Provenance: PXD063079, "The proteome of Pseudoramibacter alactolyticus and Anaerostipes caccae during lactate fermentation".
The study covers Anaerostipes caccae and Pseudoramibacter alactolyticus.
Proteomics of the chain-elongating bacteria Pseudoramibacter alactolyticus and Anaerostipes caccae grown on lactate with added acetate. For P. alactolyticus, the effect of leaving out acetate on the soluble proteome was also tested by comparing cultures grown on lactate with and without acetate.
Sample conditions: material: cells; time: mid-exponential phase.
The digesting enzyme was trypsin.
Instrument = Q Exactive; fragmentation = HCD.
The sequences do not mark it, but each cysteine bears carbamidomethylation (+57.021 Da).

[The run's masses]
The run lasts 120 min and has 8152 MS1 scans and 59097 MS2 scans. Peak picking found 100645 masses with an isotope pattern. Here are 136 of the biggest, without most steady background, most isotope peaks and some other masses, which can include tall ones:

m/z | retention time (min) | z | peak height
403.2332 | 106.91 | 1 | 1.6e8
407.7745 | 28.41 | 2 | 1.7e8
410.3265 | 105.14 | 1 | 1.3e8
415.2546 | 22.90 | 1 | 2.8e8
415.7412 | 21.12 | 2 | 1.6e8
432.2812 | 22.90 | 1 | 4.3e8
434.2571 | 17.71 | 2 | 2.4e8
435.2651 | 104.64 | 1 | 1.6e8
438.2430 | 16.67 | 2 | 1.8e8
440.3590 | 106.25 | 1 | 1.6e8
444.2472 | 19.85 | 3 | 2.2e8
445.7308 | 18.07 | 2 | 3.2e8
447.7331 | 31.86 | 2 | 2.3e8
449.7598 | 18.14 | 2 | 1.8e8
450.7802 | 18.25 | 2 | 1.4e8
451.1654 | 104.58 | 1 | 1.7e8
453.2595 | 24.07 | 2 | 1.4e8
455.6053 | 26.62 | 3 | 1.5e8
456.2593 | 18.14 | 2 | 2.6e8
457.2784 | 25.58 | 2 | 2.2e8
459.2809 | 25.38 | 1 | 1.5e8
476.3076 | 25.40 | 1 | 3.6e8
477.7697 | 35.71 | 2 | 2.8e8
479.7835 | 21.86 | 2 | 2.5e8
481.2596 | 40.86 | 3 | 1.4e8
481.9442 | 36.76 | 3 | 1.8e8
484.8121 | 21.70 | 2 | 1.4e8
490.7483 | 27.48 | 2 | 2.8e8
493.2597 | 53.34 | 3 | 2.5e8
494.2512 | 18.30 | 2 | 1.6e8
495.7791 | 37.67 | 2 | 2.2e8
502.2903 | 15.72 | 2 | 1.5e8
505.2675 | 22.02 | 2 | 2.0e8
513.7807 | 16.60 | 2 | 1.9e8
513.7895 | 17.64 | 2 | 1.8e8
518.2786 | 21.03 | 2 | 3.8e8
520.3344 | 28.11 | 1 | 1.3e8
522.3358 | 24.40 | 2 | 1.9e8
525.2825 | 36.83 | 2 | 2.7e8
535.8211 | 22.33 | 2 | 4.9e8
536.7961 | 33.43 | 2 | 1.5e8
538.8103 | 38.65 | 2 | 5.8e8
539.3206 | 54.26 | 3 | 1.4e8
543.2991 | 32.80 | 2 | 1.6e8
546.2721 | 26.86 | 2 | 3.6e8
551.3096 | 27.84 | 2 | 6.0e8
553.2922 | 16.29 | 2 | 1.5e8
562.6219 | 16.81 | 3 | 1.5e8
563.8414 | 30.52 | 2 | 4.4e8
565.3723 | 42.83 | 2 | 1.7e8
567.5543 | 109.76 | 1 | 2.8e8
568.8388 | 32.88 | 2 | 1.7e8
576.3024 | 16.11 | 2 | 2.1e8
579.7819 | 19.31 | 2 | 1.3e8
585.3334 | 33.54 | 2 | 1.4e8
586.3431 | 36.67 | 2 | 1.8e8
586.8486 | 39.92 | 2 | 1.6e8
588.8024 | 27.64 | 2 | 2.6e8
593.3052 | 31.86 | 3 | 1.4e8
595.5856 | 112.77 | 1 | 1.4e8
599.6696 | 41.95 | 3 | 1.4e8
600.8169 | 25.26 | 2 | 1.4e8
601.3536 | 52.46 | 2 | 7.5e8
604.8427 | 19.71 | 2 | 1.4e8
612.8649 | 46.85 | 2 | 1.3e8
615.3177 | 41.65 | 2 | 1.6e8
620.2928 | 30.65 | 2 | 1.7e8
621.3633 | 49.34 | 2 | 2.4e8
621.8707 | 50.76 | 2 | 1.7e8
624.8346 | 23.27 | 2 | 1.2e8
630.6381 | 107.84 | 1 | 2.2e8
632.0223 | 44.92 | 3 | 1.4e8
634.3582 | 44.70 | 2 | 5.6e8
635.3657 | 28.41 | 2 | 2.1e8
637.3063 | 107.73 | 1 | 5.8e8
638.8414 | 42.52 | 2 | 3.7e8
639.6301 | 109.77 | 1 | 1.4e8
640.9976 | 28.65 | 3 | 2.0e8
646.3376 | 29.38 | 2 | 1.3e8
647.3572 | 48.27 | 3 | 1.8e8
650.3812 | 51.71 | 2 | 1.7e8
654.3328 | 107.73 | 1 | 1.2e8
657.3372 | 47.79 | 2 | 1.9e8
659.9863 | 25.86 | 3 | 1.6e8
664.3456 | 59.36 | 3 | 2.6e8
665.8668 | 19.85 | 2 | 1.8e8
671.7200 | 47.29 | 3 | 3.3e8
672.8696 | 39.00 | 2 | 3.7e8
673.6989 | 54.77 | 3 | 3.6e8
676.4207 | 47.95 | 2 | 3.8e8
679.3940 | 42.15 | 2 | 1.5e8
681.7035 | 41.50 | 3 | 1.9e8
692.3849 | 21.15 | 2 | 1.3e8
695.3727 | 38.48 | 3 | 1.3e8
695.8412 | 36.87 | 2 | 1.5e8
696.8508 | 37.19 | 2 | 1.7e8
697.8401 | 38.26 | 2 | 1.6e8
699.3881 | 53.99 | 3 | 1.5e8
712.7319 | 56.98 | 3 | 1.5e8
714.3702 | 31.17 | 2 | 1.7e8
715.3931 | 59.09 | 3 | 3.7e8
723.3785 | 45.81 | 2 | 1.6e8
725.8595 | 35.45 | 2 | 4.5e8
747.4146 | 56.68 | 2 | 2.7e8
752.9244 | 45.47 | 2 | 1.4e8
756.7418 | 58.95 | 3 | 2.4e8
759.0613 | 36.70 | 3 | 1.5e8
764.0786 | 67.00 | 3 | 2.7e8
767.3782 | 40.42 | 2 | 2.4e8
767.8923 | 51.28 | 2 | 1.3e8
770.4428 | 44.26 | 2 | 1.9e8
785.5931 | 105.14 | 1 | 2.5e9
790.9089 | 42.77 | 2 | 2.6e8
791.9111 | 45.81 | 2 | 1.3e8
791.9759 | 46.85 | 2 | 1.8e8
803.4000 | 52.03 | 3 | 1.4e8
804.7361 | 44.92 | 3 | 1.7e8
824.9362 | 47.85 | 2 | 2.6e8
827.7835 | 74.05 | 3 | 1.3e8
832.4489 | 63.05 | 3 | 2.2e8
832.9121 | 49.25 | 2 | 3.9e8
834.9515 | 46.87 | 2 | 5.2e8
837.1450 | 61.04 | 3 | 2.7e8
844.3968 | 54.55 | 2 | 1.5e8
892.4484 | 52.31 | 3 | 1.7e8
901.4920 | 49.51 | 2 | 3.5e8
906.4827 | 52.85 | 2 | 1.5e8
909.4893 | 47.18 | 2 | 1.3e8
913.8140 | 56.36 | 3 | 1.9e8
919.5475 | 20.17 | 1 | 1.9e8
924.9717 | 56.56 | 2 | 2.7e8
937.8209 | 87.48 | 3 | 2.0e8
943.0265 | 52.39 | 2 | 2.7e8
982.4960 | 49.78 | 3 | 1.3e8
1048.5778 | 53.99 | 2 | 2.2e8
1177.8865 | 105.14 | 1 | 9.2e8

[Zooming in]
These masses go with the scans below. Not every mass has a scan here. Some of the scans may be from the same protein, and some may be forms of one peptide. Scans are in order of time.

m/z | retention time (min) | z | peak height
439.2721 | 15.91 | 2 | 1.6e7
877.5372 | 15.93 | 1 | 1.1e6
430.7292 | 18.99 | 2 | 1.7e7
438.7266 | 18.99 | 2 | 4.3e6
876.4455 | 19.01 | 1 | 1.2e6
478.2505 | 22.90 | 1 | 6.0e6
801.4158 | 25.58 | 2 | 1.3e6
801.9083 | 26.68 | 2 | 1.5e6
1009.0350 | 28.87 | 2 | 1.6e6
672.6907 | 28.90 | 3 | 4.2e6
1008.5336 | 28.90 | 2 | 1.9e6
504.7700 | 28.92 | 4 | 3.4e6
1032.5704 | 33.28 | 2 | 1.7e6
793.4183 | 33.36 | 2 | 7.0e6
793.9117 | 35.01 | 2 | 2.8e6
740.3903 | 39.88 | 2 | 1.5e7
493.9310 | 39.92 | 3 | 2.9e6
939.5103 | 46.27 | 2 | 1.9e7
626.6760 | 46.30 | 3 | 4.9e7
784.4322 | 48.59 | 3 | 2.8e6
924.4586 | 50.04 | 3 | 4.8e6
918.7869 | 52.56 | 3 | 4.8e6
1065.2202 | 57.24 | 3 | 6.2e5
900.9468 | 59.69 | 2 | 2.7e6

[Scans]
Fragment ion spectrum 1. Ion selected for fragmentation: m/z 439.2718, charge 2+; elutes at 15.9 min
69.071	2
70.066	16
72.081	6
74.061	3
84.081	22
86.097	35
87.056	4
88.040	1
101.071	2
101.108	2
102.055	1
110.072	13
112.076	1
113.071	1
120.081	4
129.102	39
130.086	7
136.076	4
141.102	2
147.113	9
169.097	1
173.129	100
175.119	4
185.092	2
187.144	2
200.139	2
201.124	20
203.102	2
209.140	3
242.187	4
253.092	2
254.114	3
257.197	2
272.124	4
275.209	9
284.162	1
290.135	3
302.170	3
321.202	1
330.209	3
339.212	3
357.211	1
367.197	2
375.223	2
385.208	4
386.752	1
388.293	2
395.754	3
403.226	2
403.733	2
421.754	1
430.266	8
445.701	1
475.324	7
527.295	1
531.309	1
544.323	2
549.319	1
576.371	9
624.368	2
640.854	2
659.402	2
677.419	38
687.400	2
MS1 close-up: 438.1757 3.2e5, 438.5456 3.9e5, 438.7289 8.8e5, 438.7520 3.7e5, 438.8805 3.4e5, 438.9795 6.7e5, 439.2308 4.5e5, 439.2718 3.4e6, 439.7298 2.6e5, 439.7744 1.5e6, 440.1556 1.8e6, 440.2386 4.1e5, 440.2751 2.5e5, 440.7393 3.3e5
What each peak is:
immonium T 74.06
immonium K-NH3 84.08
immonium L/I 86.10
immonium K 101.11
y1-H2O+ 129.10
y1-NH3+ 130.09
y1+ 147.11
a2+ 173.13
internal TT-H2O 185.09
b2+ 201.12
internal TT 203.10
internal LK 242.19
y2-H2O+ 257.20
internal TTS-H2O 272.12
y2+ 275.21
b3-H2O+ 284.16
internal TTS 290.14
b3+ 302.17
y6-H2O++ 330.21
y6++ 339.21
b7-H2O++ 357.21
b4-H2O+ 385.21
y7-H2O++ 386.75
y3+ 388.29
y7++ 395.75
precursor-H2O++ 430.27
y4+ 475.32
y5+ 576.37
y6-H2O+ 659.40
y6+ 677.42
Call: SLTTSLKK, probability 99%
Protein: Large ribosomal subunit protein uL2 (rplB, B0MGU0, Anaerostipes caccae)

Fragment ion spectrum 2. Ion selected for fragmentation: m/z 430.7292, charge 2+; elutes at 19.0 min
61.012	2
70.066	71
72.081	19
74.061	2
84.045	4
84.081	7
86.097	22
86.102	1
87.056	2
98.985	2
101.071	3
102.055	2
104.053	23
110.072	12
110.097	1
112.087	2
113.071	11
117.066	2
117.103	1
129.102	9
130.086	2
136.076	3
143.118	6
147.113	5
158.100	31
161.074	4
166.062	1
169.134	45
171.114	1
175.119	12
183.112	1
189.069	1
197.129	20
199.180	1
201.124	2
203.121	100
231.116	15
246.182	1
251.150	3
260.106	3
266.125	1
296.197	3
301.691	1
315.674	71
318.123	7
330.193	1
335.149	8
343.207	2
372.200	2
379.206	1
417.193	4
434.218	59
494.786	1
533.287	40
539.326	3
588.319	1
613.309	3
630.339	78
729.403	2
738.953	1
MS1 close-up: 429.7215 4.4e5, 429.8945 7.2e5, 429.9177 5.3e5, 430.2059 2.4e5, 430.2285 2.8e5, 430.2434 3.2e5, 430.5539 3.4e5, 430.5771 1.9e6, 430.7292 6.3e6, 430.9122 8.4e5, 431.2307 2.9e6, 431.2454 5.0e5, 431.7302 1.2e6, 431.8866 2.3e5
What each peak is:
immonium P 70.07
immonium V 72.08
immonium M 104.05
immonium R-NH3 112.09
internal VP-CO 169.13
y1+ 175.12
internal VP 197.13
a2+ 203.12
b2+ 231.12
internal VC 260.11
internal VPV 296.20
y5++ 315.67
y2-NH3+ 318.12
y2+ 335.15
y3-NH3+ 417.19
y3+ 434.22
y4+ 533.29
y5-NH3+ 613.31
y5+ 630.34
y6+ 729.40
Call: MVPVVCR, probability 99%
Protein: Large ribosomal subunit protein uL2 (rplB, B0MGU0, Anaerostipes caccae)

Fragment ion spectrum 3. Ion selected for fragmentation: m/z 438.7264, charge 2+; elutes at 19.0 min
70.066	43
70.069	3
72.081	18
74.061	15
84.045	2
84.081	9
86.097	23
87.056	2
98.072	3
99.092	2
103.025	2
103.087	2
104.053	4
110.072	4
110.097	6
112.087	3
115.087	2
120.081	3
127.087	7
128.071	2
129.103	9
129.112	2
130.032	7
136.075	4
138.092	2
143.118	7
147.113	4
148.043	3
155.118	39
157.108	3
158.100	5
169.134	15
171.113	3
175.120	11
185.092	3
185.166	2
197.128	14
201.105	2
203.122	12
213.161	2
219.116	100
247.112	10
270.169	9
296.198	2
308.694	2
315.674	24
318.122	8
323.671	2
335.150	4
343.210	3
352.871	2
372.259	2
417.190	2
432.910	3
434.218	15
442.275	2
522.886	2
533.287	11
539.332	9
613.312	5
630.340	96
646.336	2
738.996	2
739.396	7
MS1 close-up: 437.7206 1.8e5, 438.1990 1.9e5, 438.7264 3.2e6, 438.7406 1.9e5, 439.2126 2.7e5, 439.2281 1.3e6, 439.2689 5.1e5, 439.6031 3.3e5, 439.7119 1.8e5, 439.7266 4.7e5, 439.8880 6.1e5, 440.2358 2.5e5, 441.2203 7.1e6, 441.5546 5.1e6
Against scan 2, this peptide measures about 15.99 Da heavier. Shared peaks include scan 2's y1+, y2+, y3+, y4+, y5+ and y5++. Moved by the same mass: scan 2's b2+ to 247.11.
What each peak is:
immonium P 70.07
immonium V 72.08
immonium M 104.05
immonium R-NH3 112.09
y1-H2O+ 157.11
internal VP-CO 169.13
y1+ 175.12
internal VP 197.13
a2+ 219.12
b2+ 247.11
internal VPV 296.20
y5++ 315.67
y2-NH3+ 318.12
y2+ 335.15
y3-NH3+ 417.19
y3+ 434.22
y4+ 533.29
y5-NH3+ 613.31
y5+ 630.34
Call: M[Oxidation]VPVVCR, probability 99%
Protein: Large ribosomal subunit protein uL2 (rplB, B0MGU0, Anaerostipes caccae)

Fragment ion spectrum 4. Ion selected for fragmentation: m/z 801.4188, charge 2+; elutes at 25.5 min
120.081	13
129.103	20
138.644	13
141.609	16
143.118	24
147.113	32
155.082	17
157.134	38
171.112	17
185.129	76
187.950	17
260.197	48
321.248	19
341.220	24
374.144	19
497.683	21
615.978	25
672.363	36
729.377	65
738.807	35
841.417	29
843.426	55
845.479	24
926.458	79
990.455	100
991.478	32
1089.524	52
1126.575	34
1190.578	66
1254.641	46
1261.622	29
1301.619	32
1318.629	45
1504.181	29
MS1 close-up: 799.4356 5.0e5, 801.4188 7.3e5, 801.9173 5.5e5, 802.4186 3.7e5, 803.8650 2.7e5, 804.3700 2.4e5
What each peak is:
y1-H2O+ 129.10
internal AV-CO 143.12
y1+ 147.11
internal GP 155.08
a2+ 157.13
internal AV 171.11
b2+ 185.13
y2+ 260.20
b4+ 341.22
y6+ 672.36
y7+ 729.38
y8+ 843.43
y9-CH4SO+ 926.46
y9+ 990.46
y10+ 1089.52
y11-CH4SO+ 1126.58
y11+ 1190.58
y13-CH4SO+ 1254.64
y12+ 1261.62
y13-NH3+ 1301.62
y13+ 1318.63
Call: LAVGATVM[Oxidation]NGPDAEIK, probability 99%
Protein: Large ribosomal subunit protein uL2 (rplB, B0MGU0, Anaerostipes caccae)

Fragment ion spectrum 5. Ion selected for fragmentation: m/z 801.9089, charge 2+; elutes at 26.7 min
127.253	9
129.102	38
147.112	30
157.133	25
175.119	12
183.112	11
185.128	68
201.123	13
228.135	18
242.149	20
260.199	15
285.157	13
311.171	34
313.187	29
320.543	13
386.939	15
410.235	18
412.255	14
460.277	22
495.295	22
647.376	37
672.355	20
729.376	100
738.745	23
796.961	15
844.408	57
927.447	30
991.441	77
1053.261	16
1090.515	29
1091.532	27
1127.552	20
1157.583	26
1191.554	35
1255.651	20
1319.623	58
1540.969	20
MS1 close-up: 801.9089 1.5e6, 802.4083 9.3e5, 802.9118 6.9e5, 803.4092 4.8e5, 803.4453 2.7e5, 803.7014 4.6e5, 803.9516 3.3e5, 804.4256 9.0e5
Compared with scan 4, the neutral mass is about 0.98 Da heavier. Recurring here: scan 4's b2+, y1+, y2+, y6+ and y7+. Shifted by that mass: scan 4's y8+ to 844.41, y9+ to 991.44, y10+ to 1090.52, y11+ to 1191.55, y13+ to 1319.62.
What each peak is:
y1-H2O+ 129.10
y1+ 147.11
a2+ 157.13
internal TV-H2O 183.11
b2+ 185.13
internal TV 201.12
internal AVG 228.14
y2+ 260.20
b5+ 412.26
y4+ 460.28
b6-H2O+ 495.30
y6+ 672.36
y7+ 729.38
y8+ 844.41
y9-CH4SO+ 927.45
y9+ 991.44
y10+ 1090.52
y11-CH4SO+ 1127.55
y11+ 1191.55
y13+ 1319.62
Call: LAVGATVM[Oxidation]N[Deamidated]GPDAEIK, probability 99%
Protein: Large ribosomal subunit protein uL2 (rplB, B0MGU0, Anaerostipes caccae)

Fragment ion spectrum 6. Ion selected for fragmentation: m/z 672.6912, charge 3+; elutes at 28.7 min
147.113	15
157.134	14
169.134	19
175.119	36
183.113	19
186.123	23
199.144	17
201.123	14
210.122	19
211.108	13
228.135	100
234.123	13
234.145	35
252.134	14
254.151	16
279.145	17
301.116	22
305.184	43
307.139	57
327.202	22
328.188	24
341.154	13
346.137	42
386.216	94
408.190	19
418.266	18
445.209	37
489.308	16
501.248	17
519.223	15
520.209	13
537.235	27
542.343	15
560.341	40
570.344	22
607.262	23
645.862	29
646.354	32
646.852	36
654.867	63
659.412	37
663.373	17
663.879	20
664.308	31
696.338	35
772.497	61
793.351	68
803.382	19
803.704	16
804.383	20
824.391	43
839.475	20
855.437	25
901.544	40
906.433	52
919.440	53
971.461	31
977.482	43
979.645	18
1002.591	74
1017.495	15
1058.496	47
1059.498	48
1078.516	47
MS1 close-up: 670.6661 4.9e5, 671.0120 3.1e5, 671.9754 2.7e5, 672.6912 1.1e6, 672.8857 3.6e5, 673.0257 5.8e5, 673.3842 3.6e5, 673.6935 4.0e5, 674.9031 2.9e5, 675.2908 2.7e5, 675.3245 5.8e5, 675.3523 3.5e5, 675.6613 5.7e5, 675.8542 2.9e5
What each peak is:
y1+ 175.12
y3+ 386.22
y7-NH3++ 445.21
y4+ 501.25
a5+ 542.34
b5+ 570.34
y5+ 664.31
y6+ 793.35
b8+ 839.48
b16-H2O++ 855.44
y7+ 906.43
y8+ 977.48
y9+ 1078.52
Call: RKDGIPATVTAIEYDPNR, probability 99%
Protein: Large ribosomal subunit protein uL2 (rplB, B0MGU0, Anaerostipes caccae)

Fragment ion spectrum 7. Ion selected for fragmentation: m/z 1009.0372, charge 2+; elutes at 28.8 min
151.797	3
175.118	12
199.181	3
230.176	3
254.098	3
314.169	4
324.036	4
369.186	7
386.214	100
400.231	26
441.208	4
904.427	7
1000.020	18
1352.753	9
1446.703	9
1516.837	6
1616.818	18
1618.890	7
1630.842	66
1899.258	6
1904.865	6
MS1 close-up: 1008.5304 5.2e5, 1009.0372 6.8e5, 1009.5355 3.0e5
What each peak is:
y1+ 175.12
internal AIE 314.17
y3-NH3+ 369.19
y3+ 386.21
b3+ 400.23
precursor-NH3++ 1000.02
b13+ 1352.75
y13+ 1446.70
y15+ 1616.82
b15+ 1630.84
Call: RKDGIPATVTAIEYDPNR selected as M+1, probability 90%
Protein: Large ribosomal subunit protein uL2 (rplB, B0MGU0, Anaerostipes caccae)

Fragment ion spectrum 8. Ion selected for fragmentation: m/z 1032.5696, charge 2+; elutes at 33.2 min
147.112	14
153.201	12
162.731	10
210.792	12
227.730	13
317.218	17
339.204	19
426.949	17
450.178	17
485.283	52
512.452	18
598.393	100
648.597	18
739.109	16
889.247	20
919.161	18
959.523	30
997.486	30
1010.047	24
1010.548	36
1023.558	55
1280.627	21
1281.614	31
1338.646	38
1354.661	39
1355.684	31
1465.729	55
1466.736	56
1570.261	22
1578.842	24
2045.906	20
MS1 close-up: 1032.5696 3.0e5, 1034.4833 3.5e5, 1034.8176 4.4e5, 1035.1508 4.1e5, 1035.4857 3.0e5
What each peak is:
y1+ 147.11
y3+ 317.22
internal PALG 339.20
b5+ 485.28
y6+ 598.39
b10+ 997.49
precursor-NH3++ 1023.56
b12+ 1280.63
b14+ 1465.73
b14+ iso1 1466.74
y15+ 1578.84
Call: TGIGRPGPCTPWGKPALGLK selected as M+1, probability 90%
Protein: Large ribosomal subunit protein uL2 (rplB, B0MGU0, Anaerostipes caccae)

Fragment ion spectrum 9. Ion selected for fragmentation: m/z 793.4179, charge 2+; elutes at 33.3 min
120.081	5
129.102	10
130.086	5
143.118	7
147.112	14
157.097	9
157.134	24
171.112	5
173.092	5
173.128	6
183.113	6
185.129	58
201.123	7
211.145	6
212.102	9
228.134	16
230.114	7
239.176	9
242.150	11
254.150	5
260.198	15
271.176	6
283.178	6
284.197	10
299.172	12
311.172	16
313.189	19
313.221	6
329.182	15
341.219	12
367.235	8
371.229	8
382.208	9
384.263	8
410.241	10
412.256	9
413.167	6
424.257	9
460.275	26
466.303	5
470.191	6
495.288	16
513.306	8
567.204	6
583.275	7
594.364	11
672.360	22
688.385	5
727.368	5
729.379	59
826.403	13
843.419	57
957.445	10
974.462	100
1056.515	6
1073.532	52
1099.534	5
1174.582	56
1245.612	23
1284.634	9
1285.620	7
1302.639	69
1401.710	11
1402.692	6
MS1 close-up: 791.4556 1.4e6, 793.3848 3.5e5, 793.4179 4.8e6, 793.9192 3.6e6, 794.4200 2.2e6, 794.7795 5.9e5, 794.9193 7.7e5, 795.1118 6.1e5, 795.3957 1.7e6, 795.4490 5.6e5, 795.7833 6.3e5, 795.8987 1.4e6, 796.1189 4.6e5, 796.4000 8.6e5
Relative to scan 4, this peptide measures about 16.00 Da lighter. Shared peaks include that scan's b2+, b4+, y1+, y2+, y6+, y7+ and y8+. Moved by the same mass: scan 4's y9+ to 974.46, y10+ to 1073.53, y11+ to 1174.58, y12+ to 1245.61, y13+ to 1302.64.
What each peak is:
y1-H2O+ 129.10
y1-NH3+ 130.09
internal AV-CO 143.12
y1+ 147.11
internal VG 157.10
a2+ 157.13
internal AV 171.11
internal AT 173.09
internal TV-CO 173.13
internal TV-H2O 183.11
b2+ 185.13
internal TV 201.12
internal GAT-H2O 212.10
internal AVG 228.13
internal GAT 230.11
y2+ 260.20
b3+ 284.20
internal AVGA 299.17
a4+ 313.22
internal VGAT 329.18
b4+ 341.22
y3-H2O+ 371.23
a5+ 384.26
b5+ 412.26
internal PDAE 413.17
y4+ 460.28
b6-H2O+ 495.29
b6+ 513.31
b7-H2O+ 594.36
y6+ 672.36
y7+ 729.38
y8-NH3+ 826.40
y8+ 843.42
y9-NH3+ 957.45
y9+ 974.46
y10-NH3+ 1056.52
y10+ 1073.53
y11+ 1174.58
y12+ 1245.61
y13-H2O+ 1284.63
y13-NH3+ 1285.62
y13+ 1302.64
y14+ 1401.71
Call: LAVGATVMNGPDAEIK, probability 99%
Protein: Large ribosomal subunit protein uL2 (rplB, B0MGU0, Anaerostipes caccae)

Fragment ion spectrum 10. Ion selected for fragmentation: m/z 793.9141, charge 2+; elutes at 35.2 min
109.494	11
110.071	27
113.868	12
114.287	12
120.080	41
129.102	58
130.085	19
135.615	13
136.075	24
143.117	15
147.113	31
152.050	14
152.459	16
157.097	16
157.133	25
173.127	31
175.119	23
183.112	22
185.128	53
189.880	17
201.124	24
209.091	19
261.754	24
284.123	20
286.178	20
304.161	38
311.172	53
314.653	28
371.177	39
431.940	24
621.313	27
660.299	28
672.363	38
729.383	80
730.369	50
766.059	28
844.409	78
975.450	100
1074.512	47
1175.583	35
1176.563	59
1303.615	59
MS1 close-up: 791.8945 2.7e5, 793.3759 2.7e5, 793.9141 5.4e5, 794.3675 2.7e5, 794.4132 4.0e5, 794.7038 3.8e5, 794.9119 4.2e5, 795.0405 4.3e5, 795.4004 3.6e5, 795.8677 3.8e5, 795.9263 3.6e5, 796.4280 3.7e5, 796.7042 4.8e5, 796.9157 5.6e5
Relative to scan 9, the neutral mass is about 0.99 Da heavier. The peaks in common include that scan's b2+, y1+, y6+ and y7+. Moved by the same mass: that scan's y8+ to 844.41, y9+ to 975.45, y10+ to 1074.51, y11+ to 1175.58, y13+ to 1303.62.
What each peak is:
y1-H2O+ 129.10
y1-NH3+ 130.09
y1+ 147.11
internal VG 157.10
a2+ 157.13
internal TV-CO 173.13
internal TV-H2O 183.11
b2+ 185.13
internal TV 201.12
y6+ 672.36
y7+ 729.38
y8+ 844.41
y9+ 975.45
y10+ 1074.51
y11+ 1175.58
y13+ 1303.62
Call: LAVGATVMN[Deamidated]GPDAEIK, probability 98%
Protein: Large ribosomal subunit protein uL2 (rplB, B0MGU0, Anaerostipes caccae)

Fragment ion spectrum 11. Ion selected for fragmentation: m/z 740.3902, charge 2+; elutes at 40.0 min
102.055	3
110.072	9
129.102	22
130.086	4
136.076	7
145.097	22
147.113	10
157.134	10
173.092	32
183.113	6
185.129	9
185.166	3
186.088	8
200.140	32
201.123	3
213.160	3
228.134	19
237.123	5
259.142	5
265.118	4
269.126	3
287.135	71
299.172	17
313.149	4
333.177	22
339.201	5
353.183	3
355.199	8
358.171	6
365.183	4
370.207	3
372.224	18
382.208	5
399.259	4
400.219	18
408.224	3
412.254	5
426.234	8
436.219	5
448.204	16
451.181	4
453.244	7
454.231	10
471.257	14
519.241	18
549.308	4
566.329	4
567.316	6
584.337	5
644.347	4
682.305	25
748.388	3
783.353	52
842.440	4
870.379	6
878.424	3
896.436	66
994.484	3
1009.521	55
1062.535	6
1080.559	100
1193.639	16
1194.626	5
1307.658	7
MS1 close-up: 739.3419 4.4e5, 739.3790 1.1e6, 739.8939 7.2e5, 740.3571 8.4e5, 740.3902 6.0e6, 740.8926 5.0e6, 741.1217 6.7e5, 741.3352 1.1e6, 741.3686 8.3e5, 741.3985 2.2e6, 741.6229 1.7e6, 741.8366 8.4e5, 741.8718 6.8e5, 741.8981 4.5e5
What each peak is:
immonium E 102.06
y1-H2O+ 129.10
y1-NH3+ 130.09
immonium Y 136.08
a2+ 145.10
y1+ 147.11
internal IA-CO 157.13
b2+ 173.09
internal IA 185.13
internal AN 186.09
internal NI-CO 200.14
internal NI 228.13
internal TY-CO 237.12
a3+ 259.14
internal TY 265.12
b3-H2O+ 269.13
b3+ 287.14
internal ANI 299.17
y3+ 333.18
internal ANIA 370.21
a4+ 372.22
b4-H2O+ 382.21
internal ALLT 399.26
b4+ 400.22
internal NIAL 412.25
y4+ 448.20
internal TYAD 451.18
b5-H2O+ 453.24
b5-NH3+ 454.23
b5+ 471.26
y5+ 519.24
b6-H2O+ 566.33
b6-NH3+ 567.32
b6+ 584.34
y6+ 682.31
y7+ 783.35
y8-H2O+ 878.42
y8+ 896.44
y9+ 1009.52
y10+ 1080.56
y11+ 1193.64
Call: TANIALLTYADGEK, probability 99%
Protein: Large ribosomal subunit protein uL2 (rplB, B0MGU0, Anaerostipes caccae)

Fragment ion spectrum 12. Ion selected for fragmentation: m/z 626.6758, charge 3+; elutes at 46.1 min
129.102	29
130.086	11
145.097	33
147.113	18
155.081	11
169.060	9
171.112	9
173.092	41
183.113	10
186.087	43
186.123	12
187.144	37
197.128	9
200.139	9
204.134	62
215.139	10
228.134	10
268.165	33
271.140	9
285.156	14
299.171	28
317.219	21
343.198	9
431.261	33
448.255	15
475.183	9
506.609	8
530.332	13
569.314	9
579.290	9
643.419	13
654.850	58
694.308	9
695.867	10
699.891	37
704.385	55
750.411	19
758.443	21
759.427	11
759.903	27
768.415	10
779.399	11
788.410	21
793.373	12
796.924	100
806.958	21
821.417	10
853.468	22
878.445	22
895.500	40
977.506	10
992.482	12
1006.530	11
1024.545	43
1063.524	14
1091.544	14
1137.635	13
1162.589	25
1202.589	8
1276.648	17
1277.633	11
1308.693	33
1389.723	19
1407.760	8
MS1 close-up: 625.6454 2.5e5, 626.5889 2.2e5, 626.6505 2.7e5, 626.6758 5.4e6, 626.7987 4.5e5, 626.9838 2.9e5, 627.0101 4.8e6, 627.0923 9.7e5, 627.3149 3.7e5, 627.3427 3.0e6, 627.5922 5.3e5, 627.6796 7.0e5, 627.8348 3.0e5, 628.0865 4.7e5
What each peak is:
y1-H2O+ 129.10
y1-NH3+ 130.09
a2+ 145.10
y1+ 147.11
b2-H2O+ 155.08
internal IG 171.11
b2+ 173.09
internal GQ 186.09
y2-H2O+ 186.12
internal TI-CO 187.14
internal TI-H2O 197.13
internal QV-CO 200.14
y2+ 204.13
internal TI 215.14
internal QV 228.13
b3-H2O+ 268.17
internal VGN 271.14
internal GQV 285.16
internal IGQ 299.17
y3+ 317.22
b4+ 343.20
y4+ 431.26
y8++ 448.26
y5+ 530.33
y10++ 569.31
y6+ 643.42
y12++ 654.85
y13-NH3++ 695.87
y13++ 704.39
y7+ 758.44
y14-NH3++ 759.90
y14++ 768.42
y15-NH3++ 788.41
y15++ 796.92
y16++ 853.47
y8+ 895.50
y9-H2O+ 1006.53
y9+ 1024.55
y10+ 1137.64
y12+ 1308.69
y13+ 1407.76
Call: ATIGQVGNIEHDLVNIGK, probability 99%
Protein: Large ribosomal subunit protein uL2 (rplB, B0MGU0, Anaerostipes caccae)

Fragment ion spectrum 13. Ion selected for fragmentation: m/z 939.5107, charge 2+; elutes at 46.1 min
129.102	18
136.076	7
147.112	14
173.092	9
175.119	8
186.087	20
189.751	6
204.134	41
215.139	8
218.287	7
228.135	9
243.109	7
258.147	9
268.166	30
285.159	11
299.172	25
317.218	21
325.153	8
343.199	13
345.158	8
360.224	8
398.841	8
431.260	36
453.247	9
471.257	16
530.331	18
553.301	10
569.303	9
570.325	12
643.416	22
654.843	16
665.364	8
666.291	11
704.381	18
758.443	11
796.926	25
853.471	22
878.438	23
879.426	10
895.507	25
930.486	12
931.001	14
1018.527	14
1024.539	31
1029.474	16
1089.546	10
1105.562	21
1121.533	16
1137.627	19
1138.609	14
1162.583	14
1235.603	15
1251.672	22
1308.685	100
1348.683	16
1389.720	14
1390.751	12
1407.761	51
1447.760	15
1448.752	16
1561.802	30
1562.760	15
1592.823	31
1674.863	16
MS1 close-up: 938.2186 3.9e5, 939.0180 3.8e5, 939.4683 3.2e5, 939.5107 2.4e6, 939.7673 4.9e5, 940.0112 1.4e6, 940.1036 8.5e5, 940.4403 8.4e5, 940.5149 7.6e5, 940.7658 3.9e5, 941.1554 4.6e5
The same neutral mass as scan 12, at another charge and at about the same time. Recurring here: that scan's y9+, y10+, y12+, y12++, y13+, y13++, y15++ and y16++.
What each peak is:
y1-H2O+ 129.10
y1+ 147.11
b2+ 173.09
internal GQ 186.09
y2+ 204.13
internal TI 215.14
internal QV 228.14
b3-H2O+ 268.17
internal GQV 285.16
internal IGQ 299.17
y3+ 317.22
b4+ 343.20
y4+ 431.26
b5-H2O+ 453.25
b5+ 471.26
y5+ 530.33
b6-NH3+ 553.30
b6+ 570.33
y6+ 643.42
y12++ 654.84
y13++ 704.38
y7+ 758.44
y15++ 796.93
y16++ 853.47
y8+ 895.51
precursor-NH3++ 931.00
y9+ 1024.54
y10+ 1137.63
b12+ 1235.60
y11+ 1251.67
y12+ 1308.69
b13+ 1348.68
y13-NH3+ 1390.75
y13+ 1407.76
b14+ 1447.76
b14+ iso1 1448.75
b15+ 1561.80
y15+ 1592.82
b16+ 1674.86
Call: ATIGQVGNIEHDLVNIGK, probability 99%
Protein: Large ribosomal subunit protein uL2 (rplB, B0MGU0, Anaerostipes caccae)

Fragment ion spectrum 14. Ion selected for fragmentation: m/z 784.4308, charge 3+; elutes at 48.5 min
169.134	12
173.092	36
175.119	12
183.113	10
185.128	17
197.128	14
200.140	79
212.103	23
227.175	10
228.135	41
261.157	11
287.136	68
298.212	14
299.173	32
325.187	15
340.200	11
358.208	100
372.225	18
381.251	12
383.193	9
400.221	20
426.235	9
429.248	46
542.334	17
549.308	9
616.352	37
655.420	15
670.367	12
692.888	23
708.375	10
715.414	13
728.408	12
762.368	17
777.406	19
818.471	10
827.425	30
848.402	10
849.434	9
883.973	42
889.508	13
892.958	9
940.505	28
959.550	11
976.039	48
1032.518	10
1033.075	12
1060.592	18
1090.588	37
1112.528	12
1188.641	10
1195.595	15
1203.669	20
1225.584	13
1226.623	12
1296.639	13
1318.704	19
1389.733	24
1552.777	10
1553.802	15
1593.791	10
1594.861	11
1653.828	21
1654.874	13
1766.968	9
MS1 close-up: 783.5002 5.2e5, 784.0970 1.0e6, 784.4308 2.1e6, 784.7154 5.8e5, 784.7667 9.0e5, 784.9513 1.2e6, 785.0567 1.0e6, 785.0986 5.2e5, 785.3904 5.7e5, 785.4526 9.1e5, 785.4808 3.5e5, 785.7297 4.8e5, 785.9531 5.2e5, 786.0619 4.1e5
What each peak is:
b2+ 173.09
internal IA 185.13
internal KA 200.14
internal PN 212.10
internal LL 227.18
internal NI 228.14
y2+ 261.16
b3+ 287.14
internal IAL 298.21
internal ANI 299.17
y3-H2O+ 340.20
y3+ 358.21
a4+ 372.23
b4-NH3+ 383.19
b4+ 400.22
y4+ 429.25
y5+ 542.33
y6+ 655.42
y7+ 818.47
y15++ 827.43
y16++ 883.97
y8+ 889.51
y17++ 940.51
y18++ 976.04
y11+ 1203.67
y12+ 1318.70
y13+ 1389.73
y14+ 1552.78
y15+ 1653.83
Call: TANIALLTYADGEKAYIIAPNK selected as M+1, probability 99%
Protein: Large ribosomal subunit protein uL2 (rplB, B0MGU0, Anaerostipes caccae)

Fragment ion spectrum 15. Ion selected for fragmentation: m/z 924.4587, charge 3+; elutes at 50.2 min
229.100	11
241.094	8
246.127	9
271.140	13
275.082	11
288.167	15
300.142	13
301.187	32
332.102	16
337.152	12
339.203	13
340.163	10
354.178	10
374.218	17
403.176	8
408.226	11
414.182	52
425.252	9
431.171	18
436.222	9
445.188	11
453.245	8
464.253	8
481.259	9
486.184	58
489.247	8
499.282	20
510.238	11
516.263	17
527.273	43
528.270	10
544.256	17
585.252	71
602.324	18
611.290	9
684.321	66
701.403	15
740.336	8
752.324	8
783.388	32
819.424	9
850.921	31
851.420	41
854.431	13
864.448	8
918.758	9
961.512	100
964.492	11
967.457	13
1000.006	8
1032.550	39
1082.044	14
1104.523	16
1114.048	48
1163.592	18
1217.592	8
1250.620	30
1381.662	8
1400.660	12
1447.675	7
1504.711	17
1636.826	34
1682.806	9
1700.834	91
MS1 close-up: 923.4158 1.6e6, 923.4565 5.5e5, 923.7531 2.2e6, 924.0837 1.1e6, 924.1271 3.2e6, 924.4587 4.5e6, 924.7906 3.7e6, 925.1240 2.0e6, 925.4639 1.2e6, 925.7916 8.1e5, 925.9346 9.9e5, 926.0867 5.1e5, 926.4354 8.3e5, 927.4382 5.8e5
What each peak is:
b3+ 271.14
y3+ 301.19
internal GNC 332.10
a4+ 403.18
internal PMAN 414.18
b4+ 431.17
internal GNCL 445.19
y4+ 464.25
a5+ 516.26
b5+ 544.26
y5+ 611.29
y6+ 740.34
y15++ 850.92
y15++ iso1 851.42
y17++ 964.49
y8+ 967.46
y18++ 1000.01
y20-CH4SO++ 1082.04
y9+ 1104.52
y20++ 1114.05
y10+ 1217.59
y22++ 1250.62
y12+ 1447.68
y13+ 1504.71
y15-CH4SO+ 1636.83
y15-H2O+ 1682.81
y15+ 1700.83
Call: VGNCLPMANIPVGTEIHNIEM[Oxidation]YPGK selected as M+1, probability 99%
Protein: Large ribosomal subunit protein uL2 (rplB, B0MGU0, Anaerostipes caccae)

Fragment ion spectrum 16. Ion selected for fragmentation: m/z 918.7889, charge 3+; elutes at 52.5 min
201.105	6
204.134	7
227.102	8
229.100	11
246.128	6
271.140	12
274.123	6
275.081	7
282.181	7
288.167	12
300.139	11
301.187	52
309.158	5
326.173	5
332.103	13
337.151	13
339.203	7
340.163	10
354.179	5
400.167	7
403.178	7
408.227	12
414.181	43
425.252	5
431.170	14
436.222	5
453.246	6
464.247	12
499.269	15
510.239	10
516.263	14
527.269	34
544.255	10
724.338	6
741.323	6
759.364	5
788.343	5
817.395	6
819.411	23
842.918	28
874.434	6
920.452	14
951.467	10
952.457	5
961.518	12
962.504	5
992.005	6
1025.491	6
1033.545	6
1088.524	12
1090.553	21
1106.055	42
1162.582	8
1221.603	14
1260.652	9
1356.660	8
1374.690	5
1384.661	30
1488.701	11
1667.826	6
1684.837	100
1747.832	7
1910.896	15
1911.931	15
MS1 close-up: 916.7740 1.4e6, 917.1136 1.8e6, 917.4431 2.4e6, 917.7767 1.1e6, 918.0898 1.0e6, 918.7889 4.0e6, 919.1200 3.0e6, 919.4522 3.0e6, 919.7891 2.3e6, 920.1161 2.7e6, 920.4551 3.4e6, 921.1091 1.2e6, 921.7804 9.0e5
What each peak is:
internal PM-CO 201.11
y2+ 204.13
internal PM 229.10
internal CL-CO 246.13
b3+ 271.14
internal CL 274.12
internal NC 275.08
internal PMA 300.14
y3+ 301.19
internal GNC 332.10
a4+ 403.18
internal PMAN 414.18
b4+ 431.17
y4+ 464.25
a5+ 516.26
b5+ 544.26
y6+ 724.34
y7-H2O+ 819.41
y15++ 842.92
y8+ 951.47
y18++ 992.01
y9+ 1088.52
y20++ 1106.06
y21++ 1162.58
y13+ 1488.70
y15-NH3+ 1667.83
y15+ 1684.84
y17+ 1911.93
Call: VGNCLPMANIPVGTEIHNIEMYPGK, probability 99%
Protein: Large ribosomal subunit protein uL2 (rplB, B0MGU0, Anaerostipes caccae)

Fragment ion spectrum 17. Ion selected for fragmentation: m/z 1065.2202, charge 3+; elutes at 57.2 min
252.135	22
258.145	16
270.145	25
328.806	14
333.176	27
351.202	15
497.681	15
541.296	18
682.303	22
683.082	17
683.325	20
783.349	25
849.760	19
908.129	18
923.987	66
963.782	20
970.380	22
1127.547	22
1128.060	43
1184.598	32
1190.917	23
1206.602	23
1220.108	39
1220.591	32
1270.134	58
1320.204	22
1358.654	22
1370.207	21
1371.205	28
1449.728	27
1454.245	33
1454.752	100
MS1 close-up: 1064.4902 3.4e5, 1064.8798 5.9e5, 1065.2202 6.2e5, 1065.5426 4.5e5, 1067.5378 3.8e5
What each peak is:
internal PAT-H2O 252.14
a3+ 258.15
internal PAT 270.15
y3+ 333.18
internal PATVTA 541.30
y6+ 682.30
y7+ 783.35
y17++ 923.99
y20++ 1127.55
y23++ 1270.13
y25++ 1370.21
y27++ 1454.25
y27++ iso1 1454.75
Call: DGIPATVTAIEYDPNRTANIALLTYADGEK selected as M+1, probability 90%
Protein: Large ribosomal subunit protein uL2 (rplB, B0MGU0, Anaerostipes caccae)

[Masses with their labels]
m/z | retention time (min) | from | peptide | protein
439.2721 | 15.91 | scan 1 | SLTTSLKK | rplB
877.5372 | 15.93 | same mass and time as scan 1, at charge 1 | SLTTSLKK | rplB
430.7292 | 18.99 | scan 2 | MVPVVCR | rplB
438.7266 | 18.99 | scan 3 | M[Oxidation]VPVVCR | rplB
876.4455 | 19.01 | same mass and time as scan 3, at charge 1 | M[Oxidation]VPVVCR | rplB
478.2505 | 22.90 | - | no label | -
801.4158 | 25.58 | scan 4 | LAVGATVM[Oxidation]NGPDAEIK | rplB
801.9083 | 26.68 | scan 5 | LAVGATVM[Oxidation]N[Deamidated]GPDAEIK | rplB
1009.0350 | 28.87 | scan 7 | RKDGIPATVTAIEYDPNR selected as M+1 | rplB
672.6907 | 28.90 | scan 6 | RKDGIPATVTAIEYDPNR | rplB
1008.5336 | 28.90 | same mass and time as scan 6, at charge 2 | RKDGIPATVTAIEYDPNR | rplB
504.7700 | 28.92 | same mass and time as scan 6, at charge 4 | RKDGIPATVTAIEYDPNR | rplB
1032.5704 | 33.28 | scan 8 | TGIGRPGPCTPWGKPALGLK selected as M+1 | rplB
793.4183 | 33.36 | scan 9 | LAVGATVMNGPDAEIK | rplB
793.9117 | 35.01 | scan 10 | LAVGATVMN[Deamidated]GPDAEIK | rplB
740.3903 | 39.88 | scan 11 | TANIALLTYADGEK | rplB
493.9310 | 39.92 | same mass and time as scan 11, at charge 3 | TANIALLTYADGEK | rplB
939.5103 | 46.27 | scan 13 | ATIGQVGNIEHDLVNIGK | rplB
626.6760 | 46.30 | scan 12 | ATIGQVGNIEHDLVNIGK | rplB
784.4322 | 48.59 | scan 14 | TANIALLTYADGEKAYIIAPNK selected as M+1 | rplB
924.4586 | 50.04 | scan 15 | VGNCLPMANIPVGTEIHNIEM[Oxidation]YPGK selected as M+1 | rplB
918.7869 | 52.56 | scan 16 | VGNCLPMANIPVGTEIHNIEMYPGK | rplB
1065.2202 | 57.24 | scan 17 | DGIPATVTAIEYDPNRTANIALLTYADGEK selected as M+1 | rplB
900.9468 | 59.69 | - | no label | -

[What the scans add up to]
- Scans 1, 2, 3, 4, 5, 6, 7, 8, 9, 10, 11, 12, 13, 14, 15, 16 and 17: 10 peptides of Large ribosomal subunit protein uL2 (rplB, B0MGU0, Anaerostipes caccae). These scans cover residues 17-24, 55-135, 168-192 and 224-243 of its 265 residues.